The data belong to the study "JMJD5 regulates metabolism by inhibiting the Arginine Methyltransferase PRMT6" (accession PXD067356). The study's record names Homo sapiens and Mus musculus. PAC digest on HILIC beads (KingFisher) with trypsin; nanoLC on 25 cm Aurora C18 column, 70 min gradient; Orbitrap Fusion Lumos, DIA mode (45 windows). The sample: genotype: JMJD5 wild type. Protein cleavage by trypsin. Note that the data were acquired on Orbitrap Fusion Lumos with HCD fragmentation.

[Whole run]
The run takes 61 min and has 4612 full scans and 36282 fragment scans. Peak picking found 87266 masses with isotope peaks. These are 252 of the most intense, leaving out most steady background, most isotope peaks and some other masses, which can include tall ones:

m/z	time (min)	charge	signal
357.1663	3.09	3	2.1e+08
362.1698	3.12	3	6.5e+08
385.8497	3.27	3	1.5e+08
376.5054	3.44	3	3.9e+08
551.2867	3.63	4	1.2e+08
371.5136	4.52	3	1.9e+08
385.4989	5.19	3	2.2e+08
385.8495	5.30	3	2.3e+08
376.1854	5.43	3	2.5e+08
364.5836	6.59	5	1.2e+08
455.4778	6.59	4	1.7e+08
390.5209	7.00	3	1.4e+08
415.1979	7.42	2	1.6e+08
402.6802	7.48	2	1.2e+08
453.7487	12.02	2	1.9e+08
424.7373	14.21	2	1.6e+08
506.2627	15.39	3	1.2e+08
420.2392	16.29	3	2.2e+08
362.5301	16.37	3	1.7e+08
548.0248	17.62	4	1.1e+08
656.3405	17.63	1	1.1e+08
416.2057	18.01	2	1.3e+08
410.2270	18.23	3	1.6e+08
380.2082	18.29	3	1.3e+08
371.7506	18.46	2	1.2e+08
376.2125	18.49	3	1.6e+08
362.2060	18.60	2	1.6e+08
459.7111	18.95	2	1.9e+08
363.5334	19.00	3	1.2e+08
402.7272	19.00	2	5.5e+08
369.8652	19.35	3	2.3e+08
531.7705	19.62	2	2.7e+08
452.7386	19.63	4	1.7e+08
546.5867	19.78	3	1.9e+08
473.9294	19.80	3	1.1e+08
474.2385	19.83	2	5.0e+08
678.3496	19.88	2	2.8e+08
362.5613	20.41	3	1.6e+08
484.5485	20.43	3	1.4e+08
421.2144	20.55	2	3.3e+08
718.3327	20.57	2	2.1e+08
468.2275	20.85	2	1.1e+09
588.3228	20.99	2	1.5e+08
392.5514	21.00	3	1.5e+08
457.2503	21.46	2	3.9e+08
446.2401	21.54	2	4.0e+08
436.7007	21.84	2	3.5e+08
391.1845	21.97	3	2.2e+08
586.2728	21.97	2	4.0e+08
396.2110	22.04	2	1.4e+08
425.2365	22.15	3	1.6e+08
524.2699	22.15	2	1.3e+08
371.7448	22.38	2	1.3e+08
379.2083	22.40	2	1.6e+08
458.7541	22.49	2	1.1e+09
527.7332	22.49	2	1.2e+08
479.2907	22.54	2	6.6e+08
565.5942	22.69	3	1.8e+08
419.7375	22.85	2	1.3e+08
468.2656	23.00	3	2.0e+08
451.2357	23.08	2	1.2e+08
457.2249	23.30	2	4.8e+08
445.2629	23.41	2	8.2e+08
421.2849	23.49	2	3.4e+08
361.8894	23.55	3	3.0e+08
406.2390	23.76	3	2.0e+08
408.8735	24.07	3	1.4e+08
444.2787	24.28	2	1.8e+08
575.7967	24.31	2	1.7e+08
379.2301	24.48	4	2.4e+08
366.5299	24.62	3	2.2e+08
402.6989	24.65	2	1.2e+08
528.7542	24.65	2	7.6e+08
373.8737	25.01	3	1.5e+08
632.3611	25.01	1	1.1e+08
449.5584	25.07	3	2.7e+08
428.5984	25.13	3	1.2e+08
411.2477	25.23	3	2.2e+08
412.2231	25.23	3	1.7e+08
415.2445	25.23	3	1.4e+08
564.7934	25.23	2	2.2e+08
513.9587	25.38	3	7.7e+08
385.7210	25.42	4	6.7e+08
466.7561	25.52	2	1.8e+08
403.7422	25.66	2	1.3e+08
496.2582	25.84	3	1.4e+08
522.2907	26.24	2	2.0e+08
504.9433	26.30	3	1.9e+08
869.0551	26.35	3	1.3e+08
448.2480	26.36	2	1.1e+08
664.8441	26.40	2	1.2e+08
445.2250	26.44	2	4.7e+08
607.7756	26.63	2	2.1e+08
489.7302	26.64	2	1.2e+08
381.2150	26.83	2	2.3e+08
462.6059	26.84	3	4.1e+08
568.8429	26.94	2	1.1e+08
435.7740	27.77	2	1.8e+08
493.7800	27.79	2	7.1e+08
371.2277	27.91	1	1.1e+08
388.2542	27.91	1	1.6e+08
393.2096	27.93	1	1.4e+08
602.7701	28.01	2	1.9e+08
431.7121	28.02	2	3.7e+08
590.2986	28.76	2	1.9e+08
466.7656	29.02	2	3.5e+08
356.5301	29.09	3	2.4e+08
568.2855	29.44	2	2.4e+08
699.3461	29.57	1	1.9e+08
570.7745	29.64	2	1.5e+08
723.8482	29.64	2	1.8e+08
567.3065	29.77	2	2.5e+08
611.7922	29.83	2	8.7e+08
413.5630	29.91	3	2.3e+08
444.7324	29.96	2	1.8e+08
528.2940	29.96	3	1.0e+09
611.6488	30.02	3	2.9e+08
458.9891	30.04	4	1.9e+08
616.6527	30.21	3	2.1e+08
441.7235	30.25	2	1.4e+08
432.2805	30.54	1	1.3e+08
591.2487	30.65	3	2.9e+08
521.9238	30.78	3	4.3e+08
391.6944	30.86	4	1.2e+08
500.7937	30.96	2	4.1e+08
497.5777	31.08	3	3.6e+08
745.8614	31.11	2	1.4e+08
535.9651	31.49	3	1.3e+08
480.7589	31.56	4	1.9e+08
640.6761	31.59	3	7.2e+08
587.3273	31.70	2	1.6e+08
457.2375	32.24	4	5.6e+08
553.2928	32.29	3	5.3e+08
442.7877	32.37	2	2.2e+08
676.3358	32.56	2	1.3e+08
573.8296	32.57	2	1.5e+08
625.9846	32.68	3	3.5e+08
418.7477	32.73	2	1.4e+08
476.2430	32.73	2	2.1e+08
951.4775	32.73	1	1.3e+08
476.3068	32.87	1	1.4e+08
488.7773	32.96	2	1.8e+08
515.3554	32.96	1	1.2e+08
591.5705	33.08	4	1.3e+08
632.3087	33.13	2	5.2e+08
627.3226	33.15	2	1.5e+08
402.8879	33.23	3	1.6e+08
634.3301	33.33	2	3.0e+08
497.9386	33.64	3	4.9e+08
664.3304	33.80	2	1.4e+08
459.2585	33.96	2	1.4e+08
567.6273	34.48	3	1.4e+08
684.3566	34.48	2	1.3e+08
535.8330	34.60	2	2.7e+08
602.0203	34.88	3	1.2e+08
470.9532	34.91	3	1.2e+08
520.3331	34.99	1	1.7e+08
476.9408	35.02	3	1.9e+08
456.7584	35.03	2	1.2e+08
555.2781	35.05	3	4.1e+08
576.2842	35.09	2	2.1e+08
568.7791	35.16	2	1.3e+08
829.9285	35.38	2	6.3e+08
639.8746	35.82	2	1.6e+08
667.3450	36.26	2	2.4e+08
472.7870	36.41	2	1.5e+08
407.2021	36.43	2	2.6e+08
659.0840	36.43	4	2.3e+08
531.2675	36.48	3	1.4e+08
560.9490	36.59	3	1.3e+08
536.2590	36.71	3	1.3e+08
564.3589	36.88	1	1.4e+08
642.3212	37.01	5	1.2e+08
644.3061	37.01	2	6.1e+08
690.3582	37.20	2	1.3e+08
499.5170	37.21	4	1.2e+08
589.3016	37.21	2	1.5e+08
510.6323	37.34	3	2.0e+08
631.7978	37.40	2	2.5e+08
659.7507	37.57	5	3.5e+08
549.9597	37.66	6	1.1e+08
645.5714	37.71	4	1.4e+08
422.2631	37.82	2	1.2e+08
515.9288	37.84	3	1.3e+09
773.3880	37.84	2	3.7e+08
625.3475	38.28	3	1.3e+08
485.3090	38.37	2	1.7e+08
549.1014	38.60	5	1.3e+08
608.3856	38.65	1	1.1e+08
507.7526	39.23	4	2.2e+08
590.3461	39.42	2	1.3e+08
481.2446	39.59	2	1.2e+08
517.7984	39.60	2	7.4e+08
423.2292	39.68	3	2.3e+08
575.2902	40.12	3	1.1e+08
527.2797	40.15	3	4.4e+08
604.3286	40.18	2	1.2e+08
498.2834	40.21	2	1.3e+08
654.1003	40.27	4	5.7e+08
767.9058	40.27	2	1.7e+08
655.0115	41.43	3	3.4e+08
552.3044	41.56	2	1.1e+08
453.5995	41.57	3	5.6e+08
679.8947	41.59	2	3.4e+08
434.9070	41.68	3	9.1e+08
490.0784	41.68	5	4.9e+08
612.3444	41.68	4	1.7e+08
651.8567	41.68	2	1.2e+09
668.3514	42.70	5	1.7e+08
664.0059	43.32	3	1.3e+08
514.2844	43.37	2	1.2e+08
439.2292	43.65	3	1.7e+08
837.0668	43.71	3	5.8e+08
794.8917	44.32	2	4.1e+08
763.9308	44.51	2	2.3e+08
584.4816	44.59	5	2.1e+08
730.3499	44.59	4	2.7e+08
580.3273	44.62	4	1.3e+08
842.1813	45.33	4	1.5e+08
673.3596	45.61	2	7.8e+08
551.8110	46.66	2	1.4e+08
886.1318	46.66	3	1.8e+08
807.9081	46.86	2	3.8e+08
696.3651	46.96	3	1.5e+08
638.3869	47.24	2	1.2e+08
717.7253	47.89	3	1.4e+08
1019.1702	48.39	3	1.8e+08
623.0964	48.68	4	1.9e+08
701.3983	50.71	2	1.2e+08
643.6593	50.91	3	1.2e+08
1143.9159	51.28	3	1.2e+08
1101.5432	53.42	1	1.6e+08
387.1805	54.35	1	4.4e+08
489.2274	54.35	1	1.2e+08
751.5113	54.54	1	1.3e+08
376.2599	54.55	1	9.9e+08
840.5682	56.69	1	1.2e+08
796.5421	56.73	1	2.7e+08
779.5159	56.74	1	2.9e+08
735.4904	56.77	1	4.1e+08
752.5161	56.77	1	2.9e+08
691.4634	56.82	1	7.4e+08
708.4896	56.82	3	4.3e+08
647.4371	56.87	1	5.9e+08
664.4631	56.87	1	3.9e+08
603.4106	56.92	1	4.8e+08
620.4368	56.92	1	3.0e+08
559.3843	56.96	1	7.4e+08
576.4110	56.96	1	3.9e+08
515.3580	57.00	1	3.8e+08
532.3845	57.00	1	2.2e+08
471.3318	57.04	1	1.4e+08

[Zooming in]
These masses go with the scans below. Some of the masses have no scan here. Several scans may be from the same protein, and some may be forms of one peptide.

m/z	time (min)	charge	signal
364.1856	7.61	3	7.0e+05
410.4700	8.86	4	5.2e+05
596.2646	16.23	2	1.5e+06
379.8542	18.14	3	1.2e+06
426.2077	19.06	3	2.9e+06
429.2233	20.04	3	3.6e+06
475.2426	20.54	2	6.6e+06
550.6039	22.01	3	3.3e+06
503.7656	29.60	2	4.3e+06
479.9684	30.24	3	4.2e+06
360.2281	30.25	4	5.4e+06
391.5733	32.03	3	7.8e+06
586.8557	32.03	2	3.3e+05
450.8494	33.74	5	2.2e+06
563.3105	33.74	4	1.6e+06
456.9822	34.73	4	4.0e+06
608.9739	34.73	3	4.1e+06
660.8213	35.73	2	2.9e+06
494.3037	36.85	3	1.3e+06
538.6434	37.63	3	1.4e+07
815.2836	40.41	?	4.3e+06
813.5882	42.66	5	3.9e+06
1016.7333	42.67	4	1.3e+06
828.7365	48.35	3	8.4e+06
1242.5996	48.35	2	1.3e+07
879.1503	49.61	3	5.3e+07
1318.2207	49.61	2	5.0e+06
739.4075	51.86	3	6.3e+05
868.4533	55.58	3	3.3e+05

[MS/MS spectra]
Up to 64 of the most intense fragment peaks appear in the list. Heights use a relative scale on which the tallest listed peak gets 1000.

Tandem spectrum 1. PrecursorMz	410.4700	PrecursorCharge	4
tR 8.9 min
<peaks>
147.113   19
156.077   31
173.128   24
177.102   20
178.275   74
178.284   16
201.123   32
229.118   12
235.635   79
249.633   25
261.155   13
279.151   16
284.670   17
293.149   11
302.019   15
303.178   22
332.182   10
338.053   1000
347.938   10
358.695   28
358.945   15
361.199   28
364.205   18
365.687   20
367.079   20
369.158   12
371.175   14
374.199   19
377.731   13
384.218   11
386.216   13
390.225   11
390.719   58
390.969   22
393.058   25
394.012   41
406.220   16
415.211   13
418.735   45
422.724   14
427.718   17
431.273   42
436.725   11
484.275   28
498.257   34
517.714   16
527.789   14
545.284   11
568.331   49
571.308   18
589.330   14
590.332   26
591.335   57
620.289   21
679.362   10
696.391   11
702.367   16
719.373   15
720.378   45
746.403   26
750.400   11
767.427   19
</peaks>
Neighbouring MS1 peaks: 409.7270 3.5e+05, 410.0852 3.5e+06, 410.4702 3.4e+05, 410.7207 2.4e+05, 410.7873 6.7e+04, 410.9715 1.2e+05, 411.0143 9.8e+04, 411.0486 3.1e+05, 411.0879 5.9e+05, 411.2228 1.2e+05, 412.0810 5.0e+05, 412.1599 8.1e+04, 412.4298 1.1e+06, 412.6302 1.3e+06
Potential peptides:
* GFRHSSSLAQHQRK (almost certain)
Protein: Zinc finger protein 8 (ZNF8, P17098)
Fragment ions: y1 147.113, a2 177.102, b4++ 249.633, y4++ 284.670, b5++ 293.149, b3 361.199, b7-H2O++ 371.175, y6++ 384.218, b8-H2O++ 427.718, y3 431.273, b8++ 436.725, y8++ 484.275, b4 498.257, y9++ 527.789, y4 568.331, y10++ 571.308, y5-NH3 679.362, y5 696.391, y6-NH3 750.400, y6 767.427

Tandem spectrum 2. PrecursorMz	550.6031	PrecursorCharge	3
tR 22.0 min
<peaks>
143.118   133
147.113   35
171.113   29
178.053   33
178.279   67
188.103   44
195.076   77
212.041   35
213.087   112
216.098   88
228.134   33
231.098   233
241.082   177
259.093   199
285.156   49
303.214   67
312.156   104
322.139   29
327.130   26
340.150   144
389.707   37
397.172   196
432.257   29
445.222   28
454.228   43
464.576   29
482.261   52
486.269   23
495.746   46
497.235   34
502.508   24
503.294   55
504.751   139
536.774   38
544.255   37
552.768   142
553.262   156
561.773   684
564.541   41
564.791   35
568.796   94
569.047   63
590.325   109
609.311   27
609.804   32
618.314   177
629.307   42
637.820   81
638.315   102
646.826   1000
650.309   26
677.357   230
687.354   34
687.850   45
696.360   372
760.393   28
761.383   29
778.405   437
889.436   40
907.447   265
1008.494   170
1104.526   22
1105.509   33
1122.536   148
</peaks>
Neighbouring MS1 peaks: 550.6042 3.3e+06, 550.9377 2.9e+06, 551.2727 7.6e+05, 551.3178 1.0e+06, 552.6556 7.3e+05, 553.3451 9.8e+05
Potential peptides:
* EEVGINTETSSAERK (almost certain)
Protein: Bifunctional 3'-5' exonuclease/ATP-dependent helicase WRN (WRN, Q14191)
Fragment ions: GI-CO internal 143.118, y1 147.113, GI internal 171.113, NT-CO internal 188.103, NT internal 216.098, IN internal 228.134, a2 231.098, b2-H2O 241.082, b2 259.093, GIN internal 285.156, y2 303.214, b3-H2O 340.150, y7++ 389.707, b4-H2O 397.172, y3 432.257, y8-H2O++ 445.222, y8++ 454.228, y13+++ 464.576, y4-NH3 486.269, y9-H2O++ 495.746, y4 503.294, y9++ 504.751, y10-H2O++ 552.768, y10-NH3++ 553.262, y10++ 561.773, y5 590.325, y11-H2O++ 609.311, y11-NH3++ 609.804, y11++ 618.314, y12-H2O++ 637.820, y12-NH3++ 638.315, y12++ 646.826, y6 677.357, y13-H2O++ 687.354, y13-NH3++ 687.850, y13++ 696.360, y7-H2O 760.393, y7-NH3 761.383, y7 778.405, y8-H2O 889.436, y8 907.447, y9 1008.494, y10-H2O 1104.526, y10-NH3 1105.509, y10 1122.536

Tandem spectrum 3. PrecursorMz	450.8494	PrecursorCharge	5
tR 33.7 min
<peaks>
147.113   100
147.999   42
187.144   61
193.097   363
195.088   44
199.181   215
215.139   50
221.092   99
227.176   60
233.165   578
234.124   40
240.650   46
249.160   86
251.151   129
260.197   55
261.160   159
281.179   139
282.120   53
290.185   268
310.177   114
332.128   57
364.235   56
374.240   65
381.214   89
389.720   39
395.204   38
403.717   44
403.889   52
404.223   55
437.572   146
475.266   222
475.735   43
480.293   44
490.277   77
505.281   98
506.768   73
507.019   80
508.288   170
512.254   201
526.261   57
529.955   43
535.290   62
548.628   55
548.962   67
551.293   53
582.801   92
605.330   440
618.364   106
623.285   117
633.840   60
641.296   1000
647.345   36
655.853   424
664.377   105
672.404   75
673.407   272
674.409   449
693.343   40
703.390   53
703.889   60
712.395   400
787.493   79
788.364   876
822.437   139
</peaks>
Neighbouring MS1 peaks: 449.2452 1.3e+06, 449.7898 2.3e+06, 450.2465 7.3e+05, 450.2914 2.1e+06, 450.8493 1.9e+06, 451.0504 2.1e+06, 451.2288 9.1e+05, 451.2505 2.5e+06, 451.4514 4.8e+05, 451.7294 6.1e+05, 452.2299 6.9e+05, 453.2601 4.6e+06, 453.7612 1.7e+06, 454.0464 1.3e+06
Potential peptides:
* ILHGSVGYLTPRSGGHLMNLK (almost certain)
Protein: Mediator of RNA polymerase II transcription subunit 1 (MED1, Q15648)
Fragment ions: y1 147.113, a2 199.181, b2 227.176, y2 260.197, HGS internal 282.120, b3 364.235, y3 374.240, LHGS internal 395.204, y11+++ 403.889, y11+++ isotope 404.223, y12+++ 437.572, y13+++ 475.266, a5 480.293, b5-H2O 490.277, y4 505.281, b5 508.288, y15+++ 548.628, y15+++ isotope 548.962, y11++ 605.330, y5 618.364, y12-NH3++ 647.345, y12++ 655.853, b7 664.377, y13-H2O++ 703.390, y13-NH3++ 703.889, y13++ 712.395, y15++ 822.437

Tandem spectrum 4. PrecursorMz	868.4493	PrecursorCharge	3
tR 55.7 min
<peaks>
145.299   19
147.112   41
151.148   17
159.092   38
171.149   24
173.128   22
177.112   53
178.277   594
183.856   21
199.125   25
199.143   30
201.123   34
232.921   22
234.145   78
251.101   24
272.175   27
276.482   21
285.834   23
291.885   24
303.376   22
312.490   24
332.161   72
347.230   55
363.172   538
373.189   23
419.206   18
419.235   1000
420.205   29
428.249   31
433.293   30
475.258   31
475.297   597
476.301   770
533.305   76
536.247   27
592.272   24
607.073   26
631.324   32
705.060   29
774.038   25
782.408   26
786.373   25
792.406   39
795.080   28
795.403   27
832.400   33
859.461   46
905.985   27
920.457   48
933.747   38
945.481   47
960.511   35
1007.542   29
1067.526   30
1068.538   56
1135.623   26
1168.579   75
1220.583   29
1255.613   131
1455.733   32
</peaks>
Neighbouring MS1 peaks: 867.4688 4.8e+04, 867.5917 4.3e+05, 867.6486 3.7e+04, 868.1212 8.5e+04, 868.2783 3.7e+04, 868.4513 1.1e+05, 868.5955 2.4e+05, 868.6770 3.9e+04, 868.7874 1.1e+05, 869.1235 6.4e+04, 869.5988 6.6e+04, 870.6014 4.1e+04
Potential peptides: unknown
Several fragments fit a peptide of similar m/z: YSVWIGGSILASLSTFQQMWISK, charge 3, m/z 868.12; its peaks: y1 147.112, y2 234.145, b2 251.101, y3 347.230, y4 533.305, b4 536.247, y6 792.406, y9 1168.579, y10 1255.613, y12 1455.733

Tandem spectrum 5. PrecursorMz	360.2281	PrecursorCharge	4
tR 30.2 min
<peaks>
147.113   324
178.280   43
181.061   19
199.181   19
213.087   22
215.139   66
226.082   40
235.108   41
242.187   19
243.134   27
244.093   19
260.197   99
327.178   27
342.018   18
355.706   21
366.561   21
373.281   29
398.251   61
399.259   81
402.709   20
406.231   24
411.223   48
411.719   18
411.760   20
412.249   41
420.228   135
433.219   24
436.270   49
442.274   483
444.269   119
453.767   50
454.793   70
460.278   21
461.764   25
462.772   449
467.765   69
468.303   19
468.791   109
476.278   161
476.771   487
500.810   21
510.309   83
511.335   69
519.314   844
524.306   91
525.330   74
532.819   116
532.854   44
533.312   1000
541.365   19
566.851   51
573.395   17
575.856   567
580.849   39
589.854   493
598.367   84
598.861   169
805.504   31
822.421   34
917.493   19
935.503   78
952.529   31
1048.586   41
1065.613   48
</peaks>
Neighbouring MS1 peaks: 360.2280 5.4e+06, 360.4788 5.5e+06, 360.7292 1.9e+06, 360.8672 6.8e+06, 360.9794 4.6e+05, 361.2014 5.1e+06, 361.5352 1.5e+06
Potential peptides:
* LENPRRVSILLK (almost certain)
Protein: Bifunctional 3'-5' exonuclease/ATP-dependent helicase WRN (WRN, Q14191)
Fragment ions: y1 147.113, a2 215.139, EN-H2O internal 226.082, y2-H2O 242.187, b2 243.134, EN internal 244.093, y2 260.197, y3 373.281, y10+++ 399.259, y11+++ 442.274, b8-H2O++ 467.765, b8++ 476.771, b9-H2O++ 524.306, y9-NH3++ 532.854, b9++ 533.312, y9++ 541.365, y5 573.395, b10-H2O++ 580.849, b10++ 589.854, b8-NH3 935.503, b8 952.529, b9-NH3 1048.586, b9 1065.613

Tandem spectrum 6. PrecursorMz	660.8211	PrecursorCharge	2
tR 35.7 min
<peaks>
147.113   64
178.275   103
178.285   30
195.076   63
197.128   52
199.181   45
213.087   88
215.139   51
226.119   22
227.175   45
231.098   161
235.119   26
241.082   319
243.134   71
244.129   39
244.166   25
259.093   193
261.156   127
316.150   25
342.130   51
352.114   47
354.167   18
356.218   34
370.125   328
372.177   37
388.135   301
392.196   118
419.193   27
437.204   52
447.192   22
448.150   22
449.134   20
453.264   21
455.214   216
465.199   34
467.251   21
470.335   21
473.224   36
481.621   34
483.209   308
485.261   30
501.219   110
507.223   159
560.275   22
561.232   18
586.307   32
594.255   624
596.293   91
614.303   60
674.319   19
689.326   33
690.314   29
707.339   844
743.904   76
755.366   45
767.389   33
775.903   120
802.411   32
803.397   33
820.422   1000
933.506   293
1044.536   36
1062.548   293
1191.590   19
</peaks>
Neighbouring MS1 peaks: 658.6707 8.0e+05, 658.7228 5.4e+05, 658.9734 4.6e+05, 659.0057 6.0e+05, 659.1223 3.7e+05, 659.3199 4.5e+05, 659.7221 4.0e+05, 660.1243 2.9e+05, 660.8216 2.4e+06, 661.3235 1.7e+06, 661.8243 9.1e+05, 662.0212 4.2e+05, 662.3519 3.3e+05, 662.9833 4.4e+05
Potential peptides:
* EEEILLSDMNK (almost certain)
Protein: Bifunctional 3'-5' exonuclease/ATP-dependent helicase WRN (WRN, Q14191)
Fragment ions: y1 147.113, IL-CO internal 199.181, EI-CO internal 215.139, IL internal 227.175, a2 231.098, b2-H2O 241.082, EI internal 243.134, y2-NH3 244.129, b2 259.093, y2 261.156, LSD internal 316.150, EEI-H2O internal 354.167, EIL internal 356.218, b3-H2O 370.125, EEI internal 372.177, b3 388.135, y3 392.196, LSDM internal 447.192, SDMN internal 448.150, a4 473.224, b4-H2O 483.209, EEIL internal 485.261, b4 501.219, y4 507.223, a5 586.307, y5 594.255, b5 614.303, y6-H2O 689.326, y6-NH3 690.314, y6 707.339, y7-H2O 802.411, y7-NH3 803.397, y7 820.422, y8 933.506, y9-H2O 1044.536, y9 1062.548, y10 1191.590

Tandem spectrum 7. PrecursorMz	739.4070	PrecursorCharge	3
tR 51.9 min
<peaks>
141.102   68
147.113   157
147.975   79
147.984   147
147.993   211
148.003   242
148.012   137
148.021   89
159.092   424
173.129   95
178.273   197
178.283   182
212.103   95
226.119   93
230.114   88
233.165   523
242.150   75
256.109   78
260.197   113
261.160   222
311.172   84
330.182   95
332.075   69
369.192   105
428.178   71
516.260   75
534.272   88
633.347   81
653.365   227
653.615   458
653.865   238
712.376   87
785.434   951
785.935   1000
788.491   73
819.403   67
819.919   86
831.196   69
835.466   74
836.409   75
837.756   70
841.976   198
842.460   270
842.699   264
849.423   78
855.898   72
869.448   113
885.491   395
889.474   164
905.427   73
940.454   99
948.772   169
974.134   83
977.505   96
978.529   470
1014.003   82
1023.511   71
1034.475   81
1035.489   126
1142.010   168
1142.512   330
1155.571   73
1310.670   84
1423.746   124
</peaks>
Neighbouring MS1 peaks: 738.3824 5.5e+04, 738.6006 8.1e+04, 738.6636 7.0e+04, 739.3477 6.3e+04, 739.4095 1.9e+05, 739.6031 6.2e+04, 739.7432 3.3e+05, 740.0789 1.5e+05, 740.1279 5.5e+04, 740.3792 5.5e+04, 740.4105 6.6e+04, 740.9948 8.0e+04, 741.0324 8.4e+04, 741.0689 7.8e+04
Potential peptides:
* FLWSLPQSDLLRGNESLLK (highly likely)
Protein: Homeobox protein SIX4 (SIX4, Q9UIU6)
Fragment ions: y1 147.113, Imm-W 159.092, a2 233.165, y2 260.197, b2 261.160, PQSD internal 428.178, b4-H2O 516.260, b4 534.272, y14++ 785.434, y14++ isotope 785.935, y15++ 841.976, y16++ 885.491, y17++ 978.529

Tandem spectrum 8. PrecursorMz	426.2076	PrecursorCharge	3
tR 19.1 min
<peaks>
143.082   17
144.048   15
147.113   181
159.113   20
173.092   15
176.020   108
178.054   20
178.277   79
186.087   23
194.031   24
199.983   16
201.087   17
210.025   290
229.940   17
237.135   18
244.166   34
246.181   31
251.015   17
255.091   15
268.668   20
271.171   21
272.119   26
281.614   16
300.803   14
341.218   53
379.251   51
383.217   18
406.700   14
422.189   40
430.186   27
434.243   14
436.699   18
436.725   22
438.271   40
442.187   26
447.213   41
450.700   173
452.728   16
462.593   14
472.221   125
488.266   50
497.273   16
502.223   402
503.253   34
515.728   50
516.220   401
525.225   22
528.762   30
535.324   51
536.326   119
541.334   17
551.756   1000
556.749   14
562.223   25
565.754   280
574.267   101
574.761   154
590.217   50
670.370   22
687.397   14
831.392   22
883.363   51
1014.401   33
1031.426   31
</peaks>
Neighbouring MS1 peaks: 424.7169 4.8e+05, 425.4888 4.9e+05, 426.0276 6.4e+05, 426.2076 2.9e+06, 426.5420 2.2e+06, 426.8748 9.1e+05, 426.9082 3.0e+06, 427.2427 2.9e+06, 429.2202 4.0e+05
Potential peptides: not identified

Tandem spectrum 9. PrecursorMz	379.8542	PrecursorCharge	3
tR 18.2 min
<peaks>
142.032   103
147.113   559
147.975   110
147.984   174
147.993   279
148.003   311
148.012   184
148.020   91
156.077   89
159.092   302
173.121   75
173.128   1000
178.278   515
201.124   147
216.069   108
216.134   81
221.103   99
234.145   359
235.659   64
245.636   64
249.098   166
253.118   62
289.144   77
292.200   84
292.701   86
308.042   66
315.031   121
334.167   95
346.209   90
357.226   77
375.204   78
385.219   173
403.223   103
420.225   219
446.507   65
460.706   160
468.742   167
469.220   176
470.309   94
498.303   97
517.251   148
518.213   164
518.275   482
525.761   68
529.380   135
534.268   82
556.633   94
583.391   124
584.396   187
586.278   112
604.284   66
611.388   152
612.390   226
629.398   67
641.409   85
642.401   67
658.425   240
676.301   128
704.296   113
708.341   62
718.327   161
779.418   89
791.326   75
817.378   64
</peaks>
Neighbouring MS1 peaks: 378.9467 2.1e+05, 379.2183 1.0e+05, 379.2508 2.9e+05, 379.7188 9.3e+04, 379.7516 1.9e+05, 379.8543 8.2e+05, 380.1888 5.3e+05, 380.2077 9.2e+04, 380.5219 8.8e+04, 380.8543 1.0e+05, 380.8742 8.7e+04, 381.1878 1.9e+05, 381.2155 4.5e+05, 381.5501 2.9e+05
Potential peptides:
* SIRC[Carbamidomethyl]SNWSK (almost certain)
Protein: Bifunctional 3'-5' exonuclease/ATP-dependent helicase WRN (WRN, Q14191)
Fragment ions: y1 147.113, Imm-W 159.092, a2 173.128, b2 201.124, y2-H2O 216.134, y2 234.145, b3 357.226, y3 420.225, y7-NH3++ 460.706, y7++ 469.220, b4 517.251, RC[Carbamidomethyl]SN internal 518.213, y8++ 525.761, y4 534.268, b5-H2O 586.278, b5 604.284, b6 718.327

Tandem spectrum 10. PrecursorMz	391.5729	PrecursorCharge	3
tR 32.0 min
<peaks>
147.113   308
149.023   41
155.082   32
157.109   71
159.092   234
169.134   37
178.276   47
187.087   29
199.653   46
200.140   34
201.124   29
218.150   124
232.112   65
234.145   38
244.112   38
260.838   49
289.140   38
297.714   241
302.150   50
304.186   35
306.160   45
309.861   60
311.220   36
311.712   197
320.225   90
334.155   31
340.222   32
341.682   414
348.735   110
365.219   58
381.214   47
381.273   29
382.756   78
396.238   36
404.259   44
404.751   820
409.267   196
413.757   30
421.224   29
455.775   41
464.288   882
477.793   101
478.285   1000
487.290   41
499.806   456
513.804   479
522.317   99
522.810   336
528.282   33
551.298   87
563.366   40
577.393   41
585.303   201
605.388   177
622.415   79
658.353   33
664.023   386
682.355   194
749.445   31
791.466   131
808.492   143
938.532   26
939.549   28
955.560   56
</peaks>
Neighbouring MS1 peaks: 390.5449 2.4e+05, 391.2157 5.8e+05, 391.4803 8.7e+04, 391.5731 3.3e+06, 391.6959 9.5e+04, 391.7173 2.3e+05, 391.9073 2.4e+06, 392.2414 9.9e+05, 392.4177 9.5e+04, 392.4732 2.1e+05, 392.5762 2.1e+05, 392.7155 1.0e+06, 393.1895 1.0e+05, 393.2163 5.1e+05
Potential peptides:
* RRLPVWFAK (almost certain)
Protein: Bifunctional 3'-5' exonuclease/ATP-dependent helicase WRN (WRN, Q14191)
Fragment ions: y1 147.113, b2++ 157.109, Imm-W 159.092, y2-H2O 200.140, y2-NH3 201.124, y2 218.150, WF-CO internal 306.160, b5++ 311.712, WF internal 334.155, y3 365.219, b6-NH3++ 396.238, b6++ 404.751, b3-NH3 409.267, b7++ 478.285, b8++ 513.804, y4 551.298, b5-NH3 605.388, b5 622.415, b6-NH3 791.466, b6 808.492, b7-NH3 938.532, b7 955.560

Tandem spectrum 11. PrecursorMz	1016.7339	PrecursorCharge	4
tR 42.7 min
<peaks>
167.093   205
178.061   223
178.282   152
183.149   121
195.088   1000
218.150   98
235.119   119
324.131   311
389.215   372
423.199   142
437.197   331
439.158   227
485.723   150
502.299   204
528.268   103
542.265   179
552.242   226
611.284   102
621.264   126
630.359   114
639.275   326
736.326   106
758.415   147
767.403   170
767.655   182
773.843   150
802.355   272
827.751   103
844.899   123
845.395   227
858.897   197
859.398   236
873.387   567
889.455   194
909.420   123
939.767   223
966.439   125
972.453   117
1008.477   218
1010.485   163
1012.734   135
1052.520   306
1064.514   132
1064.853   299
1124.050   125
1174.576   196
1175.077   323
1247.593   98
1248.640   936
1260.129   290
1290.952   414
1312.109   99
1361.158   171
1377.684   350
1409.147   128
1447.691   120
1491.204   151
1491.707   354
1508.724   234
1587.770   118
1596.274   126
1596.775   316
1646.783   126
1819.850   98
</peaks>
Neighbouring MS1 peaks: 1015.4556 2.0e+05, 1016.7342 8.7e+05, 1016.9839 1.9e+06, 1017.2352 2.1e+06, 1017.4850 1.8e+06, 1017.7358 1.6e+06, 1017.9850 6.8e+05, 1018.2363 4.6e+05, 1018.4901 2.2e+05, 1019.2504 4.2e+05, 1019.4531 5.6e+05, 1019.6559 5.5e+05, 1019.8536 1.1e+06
Potential peptides:
* GHEDLSPHPLSSSSDGITNLSLSSHMEPVYMQQIGNAK (almost certain)
Protein: Homeobox protein SIX4 (SIX4, Q9UIU6)
Fragment ions: a2 167.093, b2 195.088, y2 218.150, PH internal 235.119, b3 324.131, y4 389.215, b8++ 437.197, b4 439.158, b9++ 485.723, y5 502.299, b10++ 542.265, b5 552.242, b6-H2O 621.264, y6 630.359, b6 639.275, b7 736.326, y7 758.415, b15++ 773.843, b16++ 802.355, a8 845.395, b17++ 858.897, b17++ isotope 859.398, b8 873.387, y8 889.455, b18++ 909.420, b19++ 966.439, y18++ 1010.485, y9 1052.520, y30+++ 1064.514, y30+++ isotope 1064.853, y20++ 1124.050, y21++ 1174.576, y21++ isotope 1175.077, y35+++ 1247.593, y11 1248.640, y12 1377.684, y27++ 1447.691, y28++ 1491.204, y13-NH3 1491.707, y13 1508.724, y30-NH3++ 1587.770, y30++ 1596.274, y30++ isotope 1596.775, y16 1819.850

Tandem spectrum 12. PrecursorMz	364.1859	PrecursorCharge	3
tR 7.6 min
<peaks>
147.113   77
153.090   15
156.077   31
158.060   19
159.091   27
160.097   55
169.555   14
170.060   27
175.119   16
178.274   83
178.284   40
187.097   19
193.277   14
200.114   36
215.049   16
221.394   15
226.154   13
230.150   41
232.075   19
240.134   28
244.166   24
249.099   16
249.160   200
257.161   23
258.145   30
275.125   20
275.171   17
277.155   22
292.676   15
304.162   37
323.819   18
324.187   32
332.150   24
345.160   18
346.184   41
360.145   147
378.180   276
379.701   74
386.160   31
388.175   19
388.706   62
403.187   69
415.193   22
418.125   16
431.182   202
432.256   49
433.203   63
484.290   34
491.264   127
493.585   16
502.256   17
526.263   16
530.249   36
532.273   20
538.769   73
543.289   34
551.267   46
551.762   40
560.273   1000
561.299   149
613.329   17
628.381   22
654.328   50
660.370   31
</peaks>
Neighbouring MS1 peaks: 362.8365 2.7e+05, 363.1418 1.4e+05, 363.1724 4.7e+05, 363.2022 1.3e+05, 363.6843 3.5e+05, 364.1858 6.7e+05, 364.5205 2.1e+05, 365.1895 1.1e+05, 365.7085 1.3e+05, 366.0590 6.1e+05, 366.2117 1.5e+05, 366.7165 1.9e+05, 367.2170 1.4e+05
Potential peptides:
* [Carbamyl]-RC[Carbamidomethyl]AVEERK (highly likely)
Protein: Bifunctional 3'-5' exonuclease/ATP-dependent helicase WRN (WRN, Q14191)
Fragment ions: y1 147.113, b1 200.114, a2 332.150, b2 360.145, b6-NH3++ 386.160, a3 403.187, EER internal 415.193, b3 431.182, y3 432.256, a4 502.256, b4 530.249, y4-H2O 543.289, y4 561.299, y5 660.370

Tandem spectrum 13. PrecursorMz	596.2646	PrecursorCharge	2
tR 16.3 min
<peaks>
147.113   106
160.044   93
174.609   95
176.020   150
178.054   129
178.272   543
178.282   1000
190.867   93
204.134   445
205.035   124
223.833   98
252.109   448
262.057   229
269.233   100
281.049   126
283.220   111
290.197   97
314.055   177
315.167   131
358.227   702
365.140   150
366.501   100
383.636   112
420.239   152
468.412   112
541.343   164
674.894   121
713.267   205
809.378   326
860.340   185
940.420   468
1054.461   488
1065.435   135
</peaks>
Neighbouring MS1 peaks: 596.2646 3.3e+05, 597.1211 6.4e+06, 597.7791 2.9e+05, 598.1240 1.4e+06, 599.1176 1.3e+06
Potential peptides:
* HNMSGGEFQGK (almost certain)
Protein: Mediator of RNA polymerase II transcription subunit 1 (MED1, Q15648)
Fragment ions: y1 147.113, y2 204.134, b2 252.109, y3-NH3 315.167, b3-H2O 365.140, b7 713.267, y8 809.378, b8 860.340, y9 940.420, y10 1054.461

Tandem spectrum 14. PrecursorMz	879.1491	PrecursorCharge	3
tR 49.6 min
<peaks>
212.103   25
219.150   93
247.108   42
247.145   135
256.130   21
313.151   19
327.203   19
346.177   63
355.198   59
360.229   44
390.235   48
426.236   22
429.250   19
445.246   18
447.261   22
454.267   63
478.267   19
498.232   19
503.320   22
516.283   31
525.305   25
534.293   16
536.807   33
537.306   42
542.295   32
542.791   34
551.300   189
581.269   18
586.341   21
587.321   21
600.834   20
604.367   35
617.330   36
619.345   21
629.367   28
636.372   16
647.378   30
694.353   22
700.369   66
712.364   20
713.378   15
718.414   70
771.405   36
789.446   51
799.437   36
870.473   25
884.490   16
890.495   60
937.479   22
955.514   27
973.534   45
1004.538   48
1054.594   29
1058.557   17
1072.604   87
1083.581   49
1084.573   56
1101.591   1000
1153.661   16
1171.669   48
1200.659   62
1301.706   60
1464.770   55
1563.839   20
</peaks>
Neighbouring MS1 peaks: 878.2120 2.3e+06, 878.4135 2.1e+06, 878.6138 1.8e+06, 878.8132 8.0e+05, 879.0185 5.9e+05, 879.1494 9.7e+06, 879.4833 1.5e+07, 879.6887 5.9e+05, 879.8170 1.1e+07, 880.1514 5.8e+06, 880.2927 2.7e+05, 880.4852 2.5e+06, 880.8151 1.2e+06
Potential peptides:
* VFLSSLAPSAVVYTVPNTGQTIGSVK (almost certain)
Protein: Homeobox protein SIX4 (SIX4, Q9UIU6)
Fragment ions: PN internal 212.103, a2 219.150, b2 247.145, APS internal 256.130, PNT internal 313.151, PSAV internal 355.198, b3 360.229, y4 390.235, b4-H2O 429.250, b4 447.261, PSAVV internal 454.267, PNTGQ internal 498.232, y5 503.320, b5-H2O 516.283, b5 534.293, y11-H2O++ 542.295, y11-NH3++ 542.791, y11++ 551.300, y12++ 600.834, y6 604.367, PSAVVY internal 617.330, b6-H2O 629.367, b6 647.378, b7 718.414, y8 789.446, b9-H2O 884.490, y9 890.495, b10 973.534, y10 1004.538, b11-H2O 1054.594, b11 1072.604, y11-H2O 1083.581, y11-NH3 1084.573, y11 1101.591, b12-H2O 1153.661, b12 1171.669, y12 1200.659, y13 1301.706, y14 1464.770, y15 1563.839

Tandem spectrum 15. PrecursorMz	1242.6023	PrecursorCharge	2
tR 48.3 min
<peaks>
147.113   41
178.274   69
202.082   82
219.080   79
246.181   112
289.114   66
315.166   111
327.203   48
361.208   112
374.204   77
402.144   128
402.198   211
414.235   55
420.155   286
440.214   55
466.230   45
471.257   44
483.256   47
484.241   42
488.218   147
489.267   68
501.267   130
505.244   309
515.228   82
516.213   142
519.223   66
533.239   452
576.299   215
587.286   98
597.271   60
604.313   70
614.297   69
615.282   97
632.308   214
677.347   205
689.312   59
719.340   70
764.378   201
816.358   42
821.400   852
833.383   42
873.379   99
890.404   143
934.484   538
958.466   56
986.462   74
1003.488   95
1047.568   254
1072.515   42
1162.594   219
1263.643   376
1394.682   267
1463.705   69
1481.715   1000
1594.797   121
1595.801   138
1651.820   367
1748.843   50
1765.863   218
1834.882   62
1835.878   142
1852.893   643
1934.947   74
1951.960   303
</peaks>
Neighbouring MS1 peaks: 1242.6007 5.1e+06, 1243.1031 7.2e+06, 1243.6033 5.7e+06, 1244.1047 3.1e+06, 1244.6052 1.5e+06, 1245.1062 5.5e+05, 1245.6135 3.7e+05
Potential peptides:
* MSSNIVSNGISMTDILGSTSQDVK (almost certain)
Protein: Homeobox protein SIX4 (SIX4, Q9UIU6)
Fragment ions: y1 147.113, SN internal 202.082, b2 219.080, y2 246.181, SSN internal 289.114, SNI internal 315.166, NIV internal 327.203, y3 361.208, b4-H2O 402.144, SSNI internal 402.198, SNIV internal 414.235, b4 420.155, y4-H2O 471.257, y4 489.267, a5 505.244, b5-H2O 515.228, b5-NH3 516.213, b5 533.239, y5 576.299, a6 604.313, b6-H2O 614.297, b6-NH3 615.282, b6 632.308, y6 677.347, b7 719.340, y7 764.378, b8-NH3 816.358, y8 821.400, b8 833.383, b9-NH3 873.379, b9 890.404, y9 934.484, b10-NH3 986.462, b10 1003.488, y10 1047.568, b11-H2O 1072.515, y11 1162.594, y12 1263.643, y13 1394.682, y14-H2O 1463.705, y14 1481.715, y15 1594.797, y15 isotope 1595.801, y16 1651.820, y17-NH3 1748.843, y17 1765.863, y18-H2O 1834.882, y18-NH3 1835.878, y18 1852.893, y19-NH3 1934.947, y19 1951.960

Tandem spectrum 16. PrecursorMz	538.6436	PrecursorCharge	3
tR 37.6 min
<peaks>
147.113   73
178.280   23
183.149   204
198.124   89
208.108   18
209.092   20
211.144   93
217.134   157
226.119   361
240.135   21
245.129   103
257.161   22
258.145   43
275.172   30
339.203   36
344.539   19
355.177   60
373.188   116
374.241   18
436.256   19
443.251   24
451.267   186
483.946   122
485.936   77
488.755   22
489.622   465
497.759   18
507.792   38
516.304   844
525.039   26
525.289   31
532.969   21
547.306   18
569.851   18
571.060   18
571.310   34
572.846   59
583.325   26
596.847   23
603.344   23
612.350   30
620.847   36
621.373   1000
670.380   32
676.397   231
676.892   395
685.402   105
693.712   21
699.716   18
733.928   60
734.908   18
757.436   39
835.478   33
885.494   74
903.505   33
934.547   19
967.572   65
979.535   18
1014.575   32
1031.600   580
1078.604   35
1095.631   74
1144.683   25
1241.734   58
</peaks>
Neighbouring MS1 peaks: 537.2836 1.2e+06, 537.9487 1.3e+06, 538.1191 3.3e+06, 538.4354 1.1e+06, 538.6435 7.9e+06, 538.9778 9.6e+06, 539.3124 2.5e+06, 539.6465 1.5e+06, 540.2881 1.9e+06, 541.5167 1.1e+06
Potential peptides:
* FPQPIPVSRAFVQK (almost certain)
Protein: Mediator of RNA polymerase II transcription subunit 1 (MED1, Q15648)
Fragment ions: y1 147.113, PI-CO internal 183.149, PQ-CO internal 198.124, PI internal 211.144, a2 217.134, PQ internal 226.119, b2 245.129, y2-H2O 257.161, y2-NH3 258.145, y2 275.172, QPI internal 339.203, b3-H2O 355.177, b3 373.188, y3 374.241, PQPI internal 436.256, y13+++ 489.622, y9-NH3++ 507.792, y9++ 516.304, precursor-NH3+++ 532.969, b10++ 547.306, y10++ 572.846, b5 583.325, b11++ 620.847, y11++ 621.373, b12++ 670.380, y12-H2O++ 676.397, y12-NH3++ 676.892, y12++ 685.402, y13++ 733.928, y7 835.478, y8 934.547, y9-NH3 1014.575, y9 1031.600, y10 1144.683, y11 1241.734

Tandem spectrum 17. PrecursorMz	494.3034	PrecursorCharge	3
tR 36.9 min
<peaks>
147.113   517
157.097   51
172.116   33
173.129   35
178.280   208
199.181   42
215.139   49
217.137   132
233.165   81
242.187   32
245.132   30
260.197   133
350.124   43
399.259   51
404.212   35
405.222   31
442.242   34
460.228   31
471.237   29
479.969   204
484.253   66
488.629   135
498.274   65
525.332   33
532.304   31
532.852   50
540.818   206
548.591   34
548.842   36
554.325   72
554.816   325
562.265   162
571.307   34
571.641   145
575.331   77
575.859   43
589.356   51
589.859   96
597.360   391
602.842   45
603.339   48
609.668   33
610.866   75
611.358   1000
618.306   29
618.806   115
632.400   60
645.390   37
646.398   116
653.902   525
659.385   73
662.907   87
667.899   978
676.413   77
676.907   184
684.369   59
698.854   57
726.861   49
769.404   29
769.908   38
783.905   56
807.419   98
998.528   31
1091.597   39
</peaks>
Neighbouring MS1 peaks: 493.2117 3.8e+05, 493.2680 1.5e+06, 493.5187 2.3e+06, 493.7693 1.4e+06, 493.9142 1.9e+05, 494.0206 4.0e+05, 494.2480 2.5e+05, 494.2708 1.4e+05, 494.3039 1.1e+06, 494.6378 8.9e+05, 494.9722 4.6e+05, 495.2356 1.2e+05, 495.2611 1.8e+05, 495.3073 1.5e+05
Compared with scan 5, the neutral mass is about 43.01 Da heavier. The peaks in common include scan 5's y1, y2 and y10+++. Shifted by that mass, divided by the ion's charge: scan 5's b8++ to 498.274, b9++ to 554.816, b10++ to 611.358.
Potential peptides:
* [Carbamyl]-LENPRRVSILLK (highly likely)
Protein: Bifunctional 3'-5' exonuclease/ATP-dependent helicase WRN (WRN, Q14191)
Fragment ions: y1 147.113, b1 157.097, y2-H2O 242.187, y2 260.197, y10+++ 399.259, b6++ 405.222, precursor-NH3+++ 488.629, b8++ 498.274, y9-NH3++ 532.852, b9++ 554.816, b10-NH3++ 602.842, b10-NH3++ isotope 603.339, b10++ 611.358, y11-H2O++ 653.902, b11-NH3++ 659.385, y11++ 662.907, b11++ 667.899, b9-NH3 1091.597

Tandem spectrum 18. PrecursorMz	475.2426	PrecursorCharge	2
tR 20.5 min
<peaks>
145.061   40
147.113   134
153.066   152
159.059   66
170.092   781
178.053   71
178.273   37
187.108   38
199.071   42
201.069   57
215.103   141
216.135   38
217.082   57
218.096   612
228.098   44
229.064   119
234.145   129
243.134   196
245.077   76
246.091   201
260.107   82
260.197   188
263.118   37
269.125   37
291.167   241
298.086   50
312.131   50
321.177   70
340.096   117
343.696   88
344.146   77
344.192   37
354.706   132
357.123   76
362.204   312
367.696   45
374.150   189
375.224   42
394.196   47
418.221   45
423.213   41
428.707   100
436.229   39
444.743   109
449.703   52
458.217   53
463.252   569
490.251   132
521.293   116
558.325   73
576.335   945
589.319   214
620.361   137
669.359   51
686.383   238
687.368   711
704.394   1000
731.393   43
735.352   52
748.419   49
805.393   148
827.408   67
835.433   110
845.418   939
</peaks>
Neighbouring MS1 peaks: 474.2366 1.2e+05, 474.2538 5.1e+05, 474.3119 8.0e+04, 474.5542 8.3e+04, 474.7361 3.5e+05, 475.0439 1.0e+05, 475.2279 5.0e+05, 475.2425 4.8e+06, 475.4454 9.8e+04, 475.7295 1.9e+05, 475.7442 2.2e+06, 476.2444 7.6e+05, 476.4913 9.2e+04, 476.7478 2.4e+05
Potential peptides:
* NMQLTAGSK (almost certain)
Protein: Pre-mRNA-splicing factor SPF27 (BCAS2, O75934)
Fragment ions: GS internal 145.061, y1 147.113, y2-H2O 216.135, a2 218.096, b2-NH3 229.064, y2 234.145, b2 246.091, MQ internal 260.107, y3 291.167, y7-H2O++ 343.696, y4-H2O 344.192, b3-NH3 357.123, y4 362.204, b3 374.150, y8++ 418.221, y5 463.252, y6-H2O 558.325, y6 576.335, y7-H2O 686.383, y7-NH3 687.368, y7 704.394, y8 835.433

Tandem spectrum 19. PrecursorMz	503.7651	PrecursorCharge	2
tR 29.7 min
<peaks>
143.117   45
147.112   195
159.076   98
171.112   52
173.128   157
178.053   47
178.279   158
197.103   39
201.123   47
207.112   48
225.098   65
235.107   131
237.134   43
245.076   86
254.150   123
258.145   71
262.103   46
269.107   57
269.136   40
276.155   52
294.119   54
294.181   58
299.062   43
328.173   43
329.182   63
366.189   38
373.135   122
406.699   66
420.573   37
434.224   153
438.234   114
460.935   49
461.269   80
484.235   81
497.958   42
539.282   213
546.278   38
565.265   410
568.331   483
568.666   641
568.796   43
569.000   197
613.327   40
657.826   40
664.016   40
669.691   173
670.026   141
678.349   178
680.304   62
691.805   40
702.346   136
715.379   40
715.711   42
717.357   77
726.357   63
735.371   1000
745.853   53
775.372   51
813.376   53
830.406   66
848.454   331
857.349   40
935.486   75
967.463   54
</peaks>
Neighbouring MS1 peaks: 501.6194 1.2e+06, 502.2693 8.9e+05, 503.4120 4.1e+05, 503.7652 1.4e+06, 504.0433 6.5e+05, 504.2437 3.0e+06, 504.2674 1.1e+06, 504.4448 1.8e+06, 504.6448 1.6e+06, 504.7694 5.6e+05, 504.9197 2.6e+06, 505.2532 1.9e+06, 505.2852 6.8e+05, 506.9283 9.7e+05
Potential peptides:
* ASLGIMGTEK (almost certain)
Protein: Bifunctional 3'-5' exonuclease/ATP-dependent helicase WRN (WRN, Q14191)
Fragment ions: y1 147.112, b2 159.076, b3-H2O 254.150, y2-H2O 258.145, y2 276.155, b4 329.182, y4 434.224, y5 565.265, y6 678.349, y7-H2O 717.357, y7 735.371, y8 848.454, y9 935.486

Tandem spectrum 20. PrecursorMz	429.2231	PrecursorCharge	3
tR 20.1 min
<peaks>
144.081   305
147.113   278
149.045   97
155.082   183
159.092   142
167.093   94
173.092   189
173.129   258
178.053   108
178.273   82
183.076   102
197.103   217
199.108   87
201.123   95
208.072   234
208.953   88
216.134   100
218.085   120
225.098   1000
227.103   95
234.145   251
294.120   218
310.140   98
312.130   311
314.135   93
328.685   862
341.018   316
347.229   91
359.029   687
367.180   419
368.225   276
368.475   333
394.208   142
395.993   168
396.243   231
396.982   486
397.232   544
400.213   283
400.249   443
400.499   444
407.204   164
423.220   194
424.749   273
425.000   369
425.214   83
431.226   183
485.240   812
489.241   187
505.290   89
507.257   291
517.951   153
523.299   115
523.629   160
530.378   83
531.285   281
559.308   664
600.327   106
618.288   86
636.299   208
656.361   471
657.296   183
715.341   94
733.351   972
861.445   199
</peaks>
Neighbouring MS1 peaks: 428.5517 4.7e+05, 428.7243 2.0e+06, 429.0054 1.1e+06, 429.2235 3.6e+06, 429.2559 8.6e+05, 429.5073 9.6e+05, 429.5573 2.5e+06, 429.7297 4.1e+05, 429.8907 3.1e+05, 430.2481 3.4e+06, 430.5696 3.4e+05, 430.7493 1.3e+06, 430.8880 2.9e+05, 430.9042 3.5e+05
Potential peptides:
* SHSIKPESWSK (almost certain)
Protein: Mediator of RNA polymerase II transcription subunit 1 (MED1, Q15648)
Fragment ions: y1 147.113, Imm-W 159.092, a2 197.103, y2-H2O 216.134, b2 225.098, y2 234.145, b3-H2O 294.120, y5-NH3++ 310.140, b3 312.130, PES internal 314.135, y6++ 367.180, y10+++ 400.213, b4-H2O 407.204, precursor-H2O+++ 423.220, b4 425.214, y7++ 431.226, y4-H2O 489.241, y4 507.257, y9++ 531.285, y5-H2O 618.288, y5 636.299, y6-H2O 715.341, y6 733.351, y7 861.445

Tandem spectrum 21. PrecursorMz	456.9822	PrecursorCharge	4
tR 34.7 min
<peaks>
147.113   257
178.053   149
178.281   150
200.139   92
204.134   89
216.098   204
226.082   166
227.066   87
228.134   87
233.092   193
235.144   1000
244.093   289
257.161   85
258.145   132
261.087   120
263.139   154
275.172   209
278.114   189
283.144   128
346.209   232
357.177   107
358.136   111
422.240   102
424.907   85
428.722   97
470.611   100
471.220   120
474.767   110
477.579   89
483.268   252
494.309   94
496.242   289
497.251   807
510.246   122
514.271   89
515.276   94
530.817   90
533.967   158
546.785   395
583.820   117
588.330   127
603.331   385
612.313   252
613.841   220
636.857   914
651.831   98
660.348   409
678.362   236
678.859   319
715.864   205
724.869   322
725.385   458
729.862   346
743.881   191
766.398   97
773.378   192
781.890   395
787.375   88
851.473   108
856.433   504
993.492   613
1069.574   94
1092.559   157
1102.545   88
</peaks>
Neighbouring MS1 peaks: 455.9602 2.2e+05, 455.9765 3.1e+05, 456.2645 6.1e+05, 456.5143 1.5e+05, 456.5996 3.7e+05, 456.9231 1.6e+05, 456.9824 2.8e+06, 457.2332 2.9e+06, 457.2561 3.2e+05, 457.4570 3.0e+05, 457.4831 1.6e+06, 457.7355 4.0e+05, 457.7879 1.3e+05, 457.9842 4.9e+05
Potential peptides:
* VYNENLVHMIEHAQK (almost certain)
Protein: Pre-mRNA-splicing factor SPF27 (BCAS2, O75934)
Fragment ions: y1 147.113, NL-CO internal 200.139, NE-CO internal 216.098, NE-H2O internal 226.082, NL internal 228.134, a2 235.144, NE internal 244.093, y2-H2O 257.161, y2-NH3 258.145, b2 263.139, y2 275.172, YN internal 278.114, y3 346.209, ENL internal 357.177, NEN internal 358.136, y7++ 428.722, NENL internal 471.220, y4 483.268, y8++ 497.251, y9++ 546.785, y10++ 603.331, y5 612.313, y11-NH3++ 651.831, y11++ 660.348, y12-H2O++ 715.864, y12++ 724.869, y13-NH3++ 773.378, y13++ 781.890, y7 856.433, y8 993.492, y9 1092.559

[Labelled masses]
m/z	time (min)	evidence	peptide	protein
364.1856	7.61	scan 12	[Carbamyl]-RC[Carbamidomethyl]AVEERK	WRN
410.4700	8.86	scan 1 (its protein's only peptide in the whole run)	GFRHSSSLAQHQRK	ZNF8 (rests on one peptide)
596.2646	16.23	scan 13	HNMSGGEFQGK	MED1
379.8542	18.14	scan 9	SIRC[Carbamidomethyl]SNWSK	WRN
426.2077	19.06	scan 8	unassigned	-
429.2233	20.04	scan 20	SHSIKPESWSK	MED1
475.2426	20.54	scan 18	NMQLTAGSK	BCAS2
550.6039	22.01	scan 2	EEVGINTETSSAERK	WRN
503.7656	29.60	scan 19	ASLGIMGTEK	WRN
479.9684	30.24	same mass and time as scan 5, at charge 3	LENPRRVSILLK	WRN
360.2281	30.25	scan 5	LENPRRVSILLK	WRN
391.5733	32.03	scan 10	RRLPVWFAK	WRN
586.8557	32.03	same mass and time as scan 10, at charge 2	RRLPVWFAK	WRN
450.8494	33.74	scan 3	ILHGSVGYLTPRSGGHLMNLK	MED1
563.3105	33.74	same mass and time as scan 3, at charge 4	ILHGSVGYLTPRSGGHLMNLK	MED1
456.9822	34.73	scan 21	VYNENLVHMIEHAQK	BCAS2
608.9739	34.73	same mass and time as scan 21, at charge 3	VYNENLVHMIEHAQK	BCAS2
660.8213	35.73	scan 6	EEEILLSDMNK	WRN
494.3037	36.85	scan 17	[Carbamyl]-LENPRRVSILLK	WRN
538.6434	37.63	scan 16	FPQPIPVSRAFVQK	MED1
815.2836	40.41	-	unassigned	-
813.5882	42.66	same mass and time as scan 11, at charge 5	GHEDLSPHPLSSSSDGITNLSLSSHMEPVYMQQIGNAK	SIX4
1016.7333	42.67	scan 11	GHEDLSPHPLSSSSDGITNLSLSSHMEPVYMQQIGNAK	SIX4
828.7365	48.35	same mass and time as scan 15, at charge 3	MSSNIVSNGISMTDILGSTSQDVK	SIX4
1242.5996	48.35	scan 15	MSSNIVSNGISMTDILGSTSQDVK	SIX4
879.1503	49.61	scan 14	VFLSSLAPSAVVYTVPNTGQTIGSVK	SIX4
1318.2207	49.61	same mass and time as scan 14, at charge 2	VFLSSLAPSAVVYTVPNTGQTIGSVK	SIX4
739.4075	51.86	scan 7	FLWSLPQSDLLRGNESLLK	SIX4
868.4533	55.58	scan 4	unassigned	-

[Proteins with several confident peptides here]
- Scans 2, 5, 6, 9, 10, 12, 17 and 19: 7 peptides of Bifunctional 3'-5' exonuclease/ATP-dependent helicase WRN (WRN, Q14191). These scans cover residues 25-32, 194-202, 242-252, 275-286, 925-934 and 1390-1413 of its 1432 residues.
- Scans 3, 13, 16 and 20: 4 peptides of Mediator of RNA polymerase II transcription subunit 1 (MED1, Q15648). These scans cover residues 203-223, 307-320, 1344-1354 and 1525-1535 of its 1581 residues.
- Scans 7, 11, 14 and 15: 4 peptides of Homeobox protein SIX4 (SIX4, Q9UIU6). These scans cover residues 132-150, 303-340, 396-419 and 543-568 of its 781 residues.
- Scans 18 and 21: 2 peptides of Pre-mRNA-splicing factor SPF27 (BCAS2, O75934). These scans cover residues 137-151 and 169-177 of its 225 residues.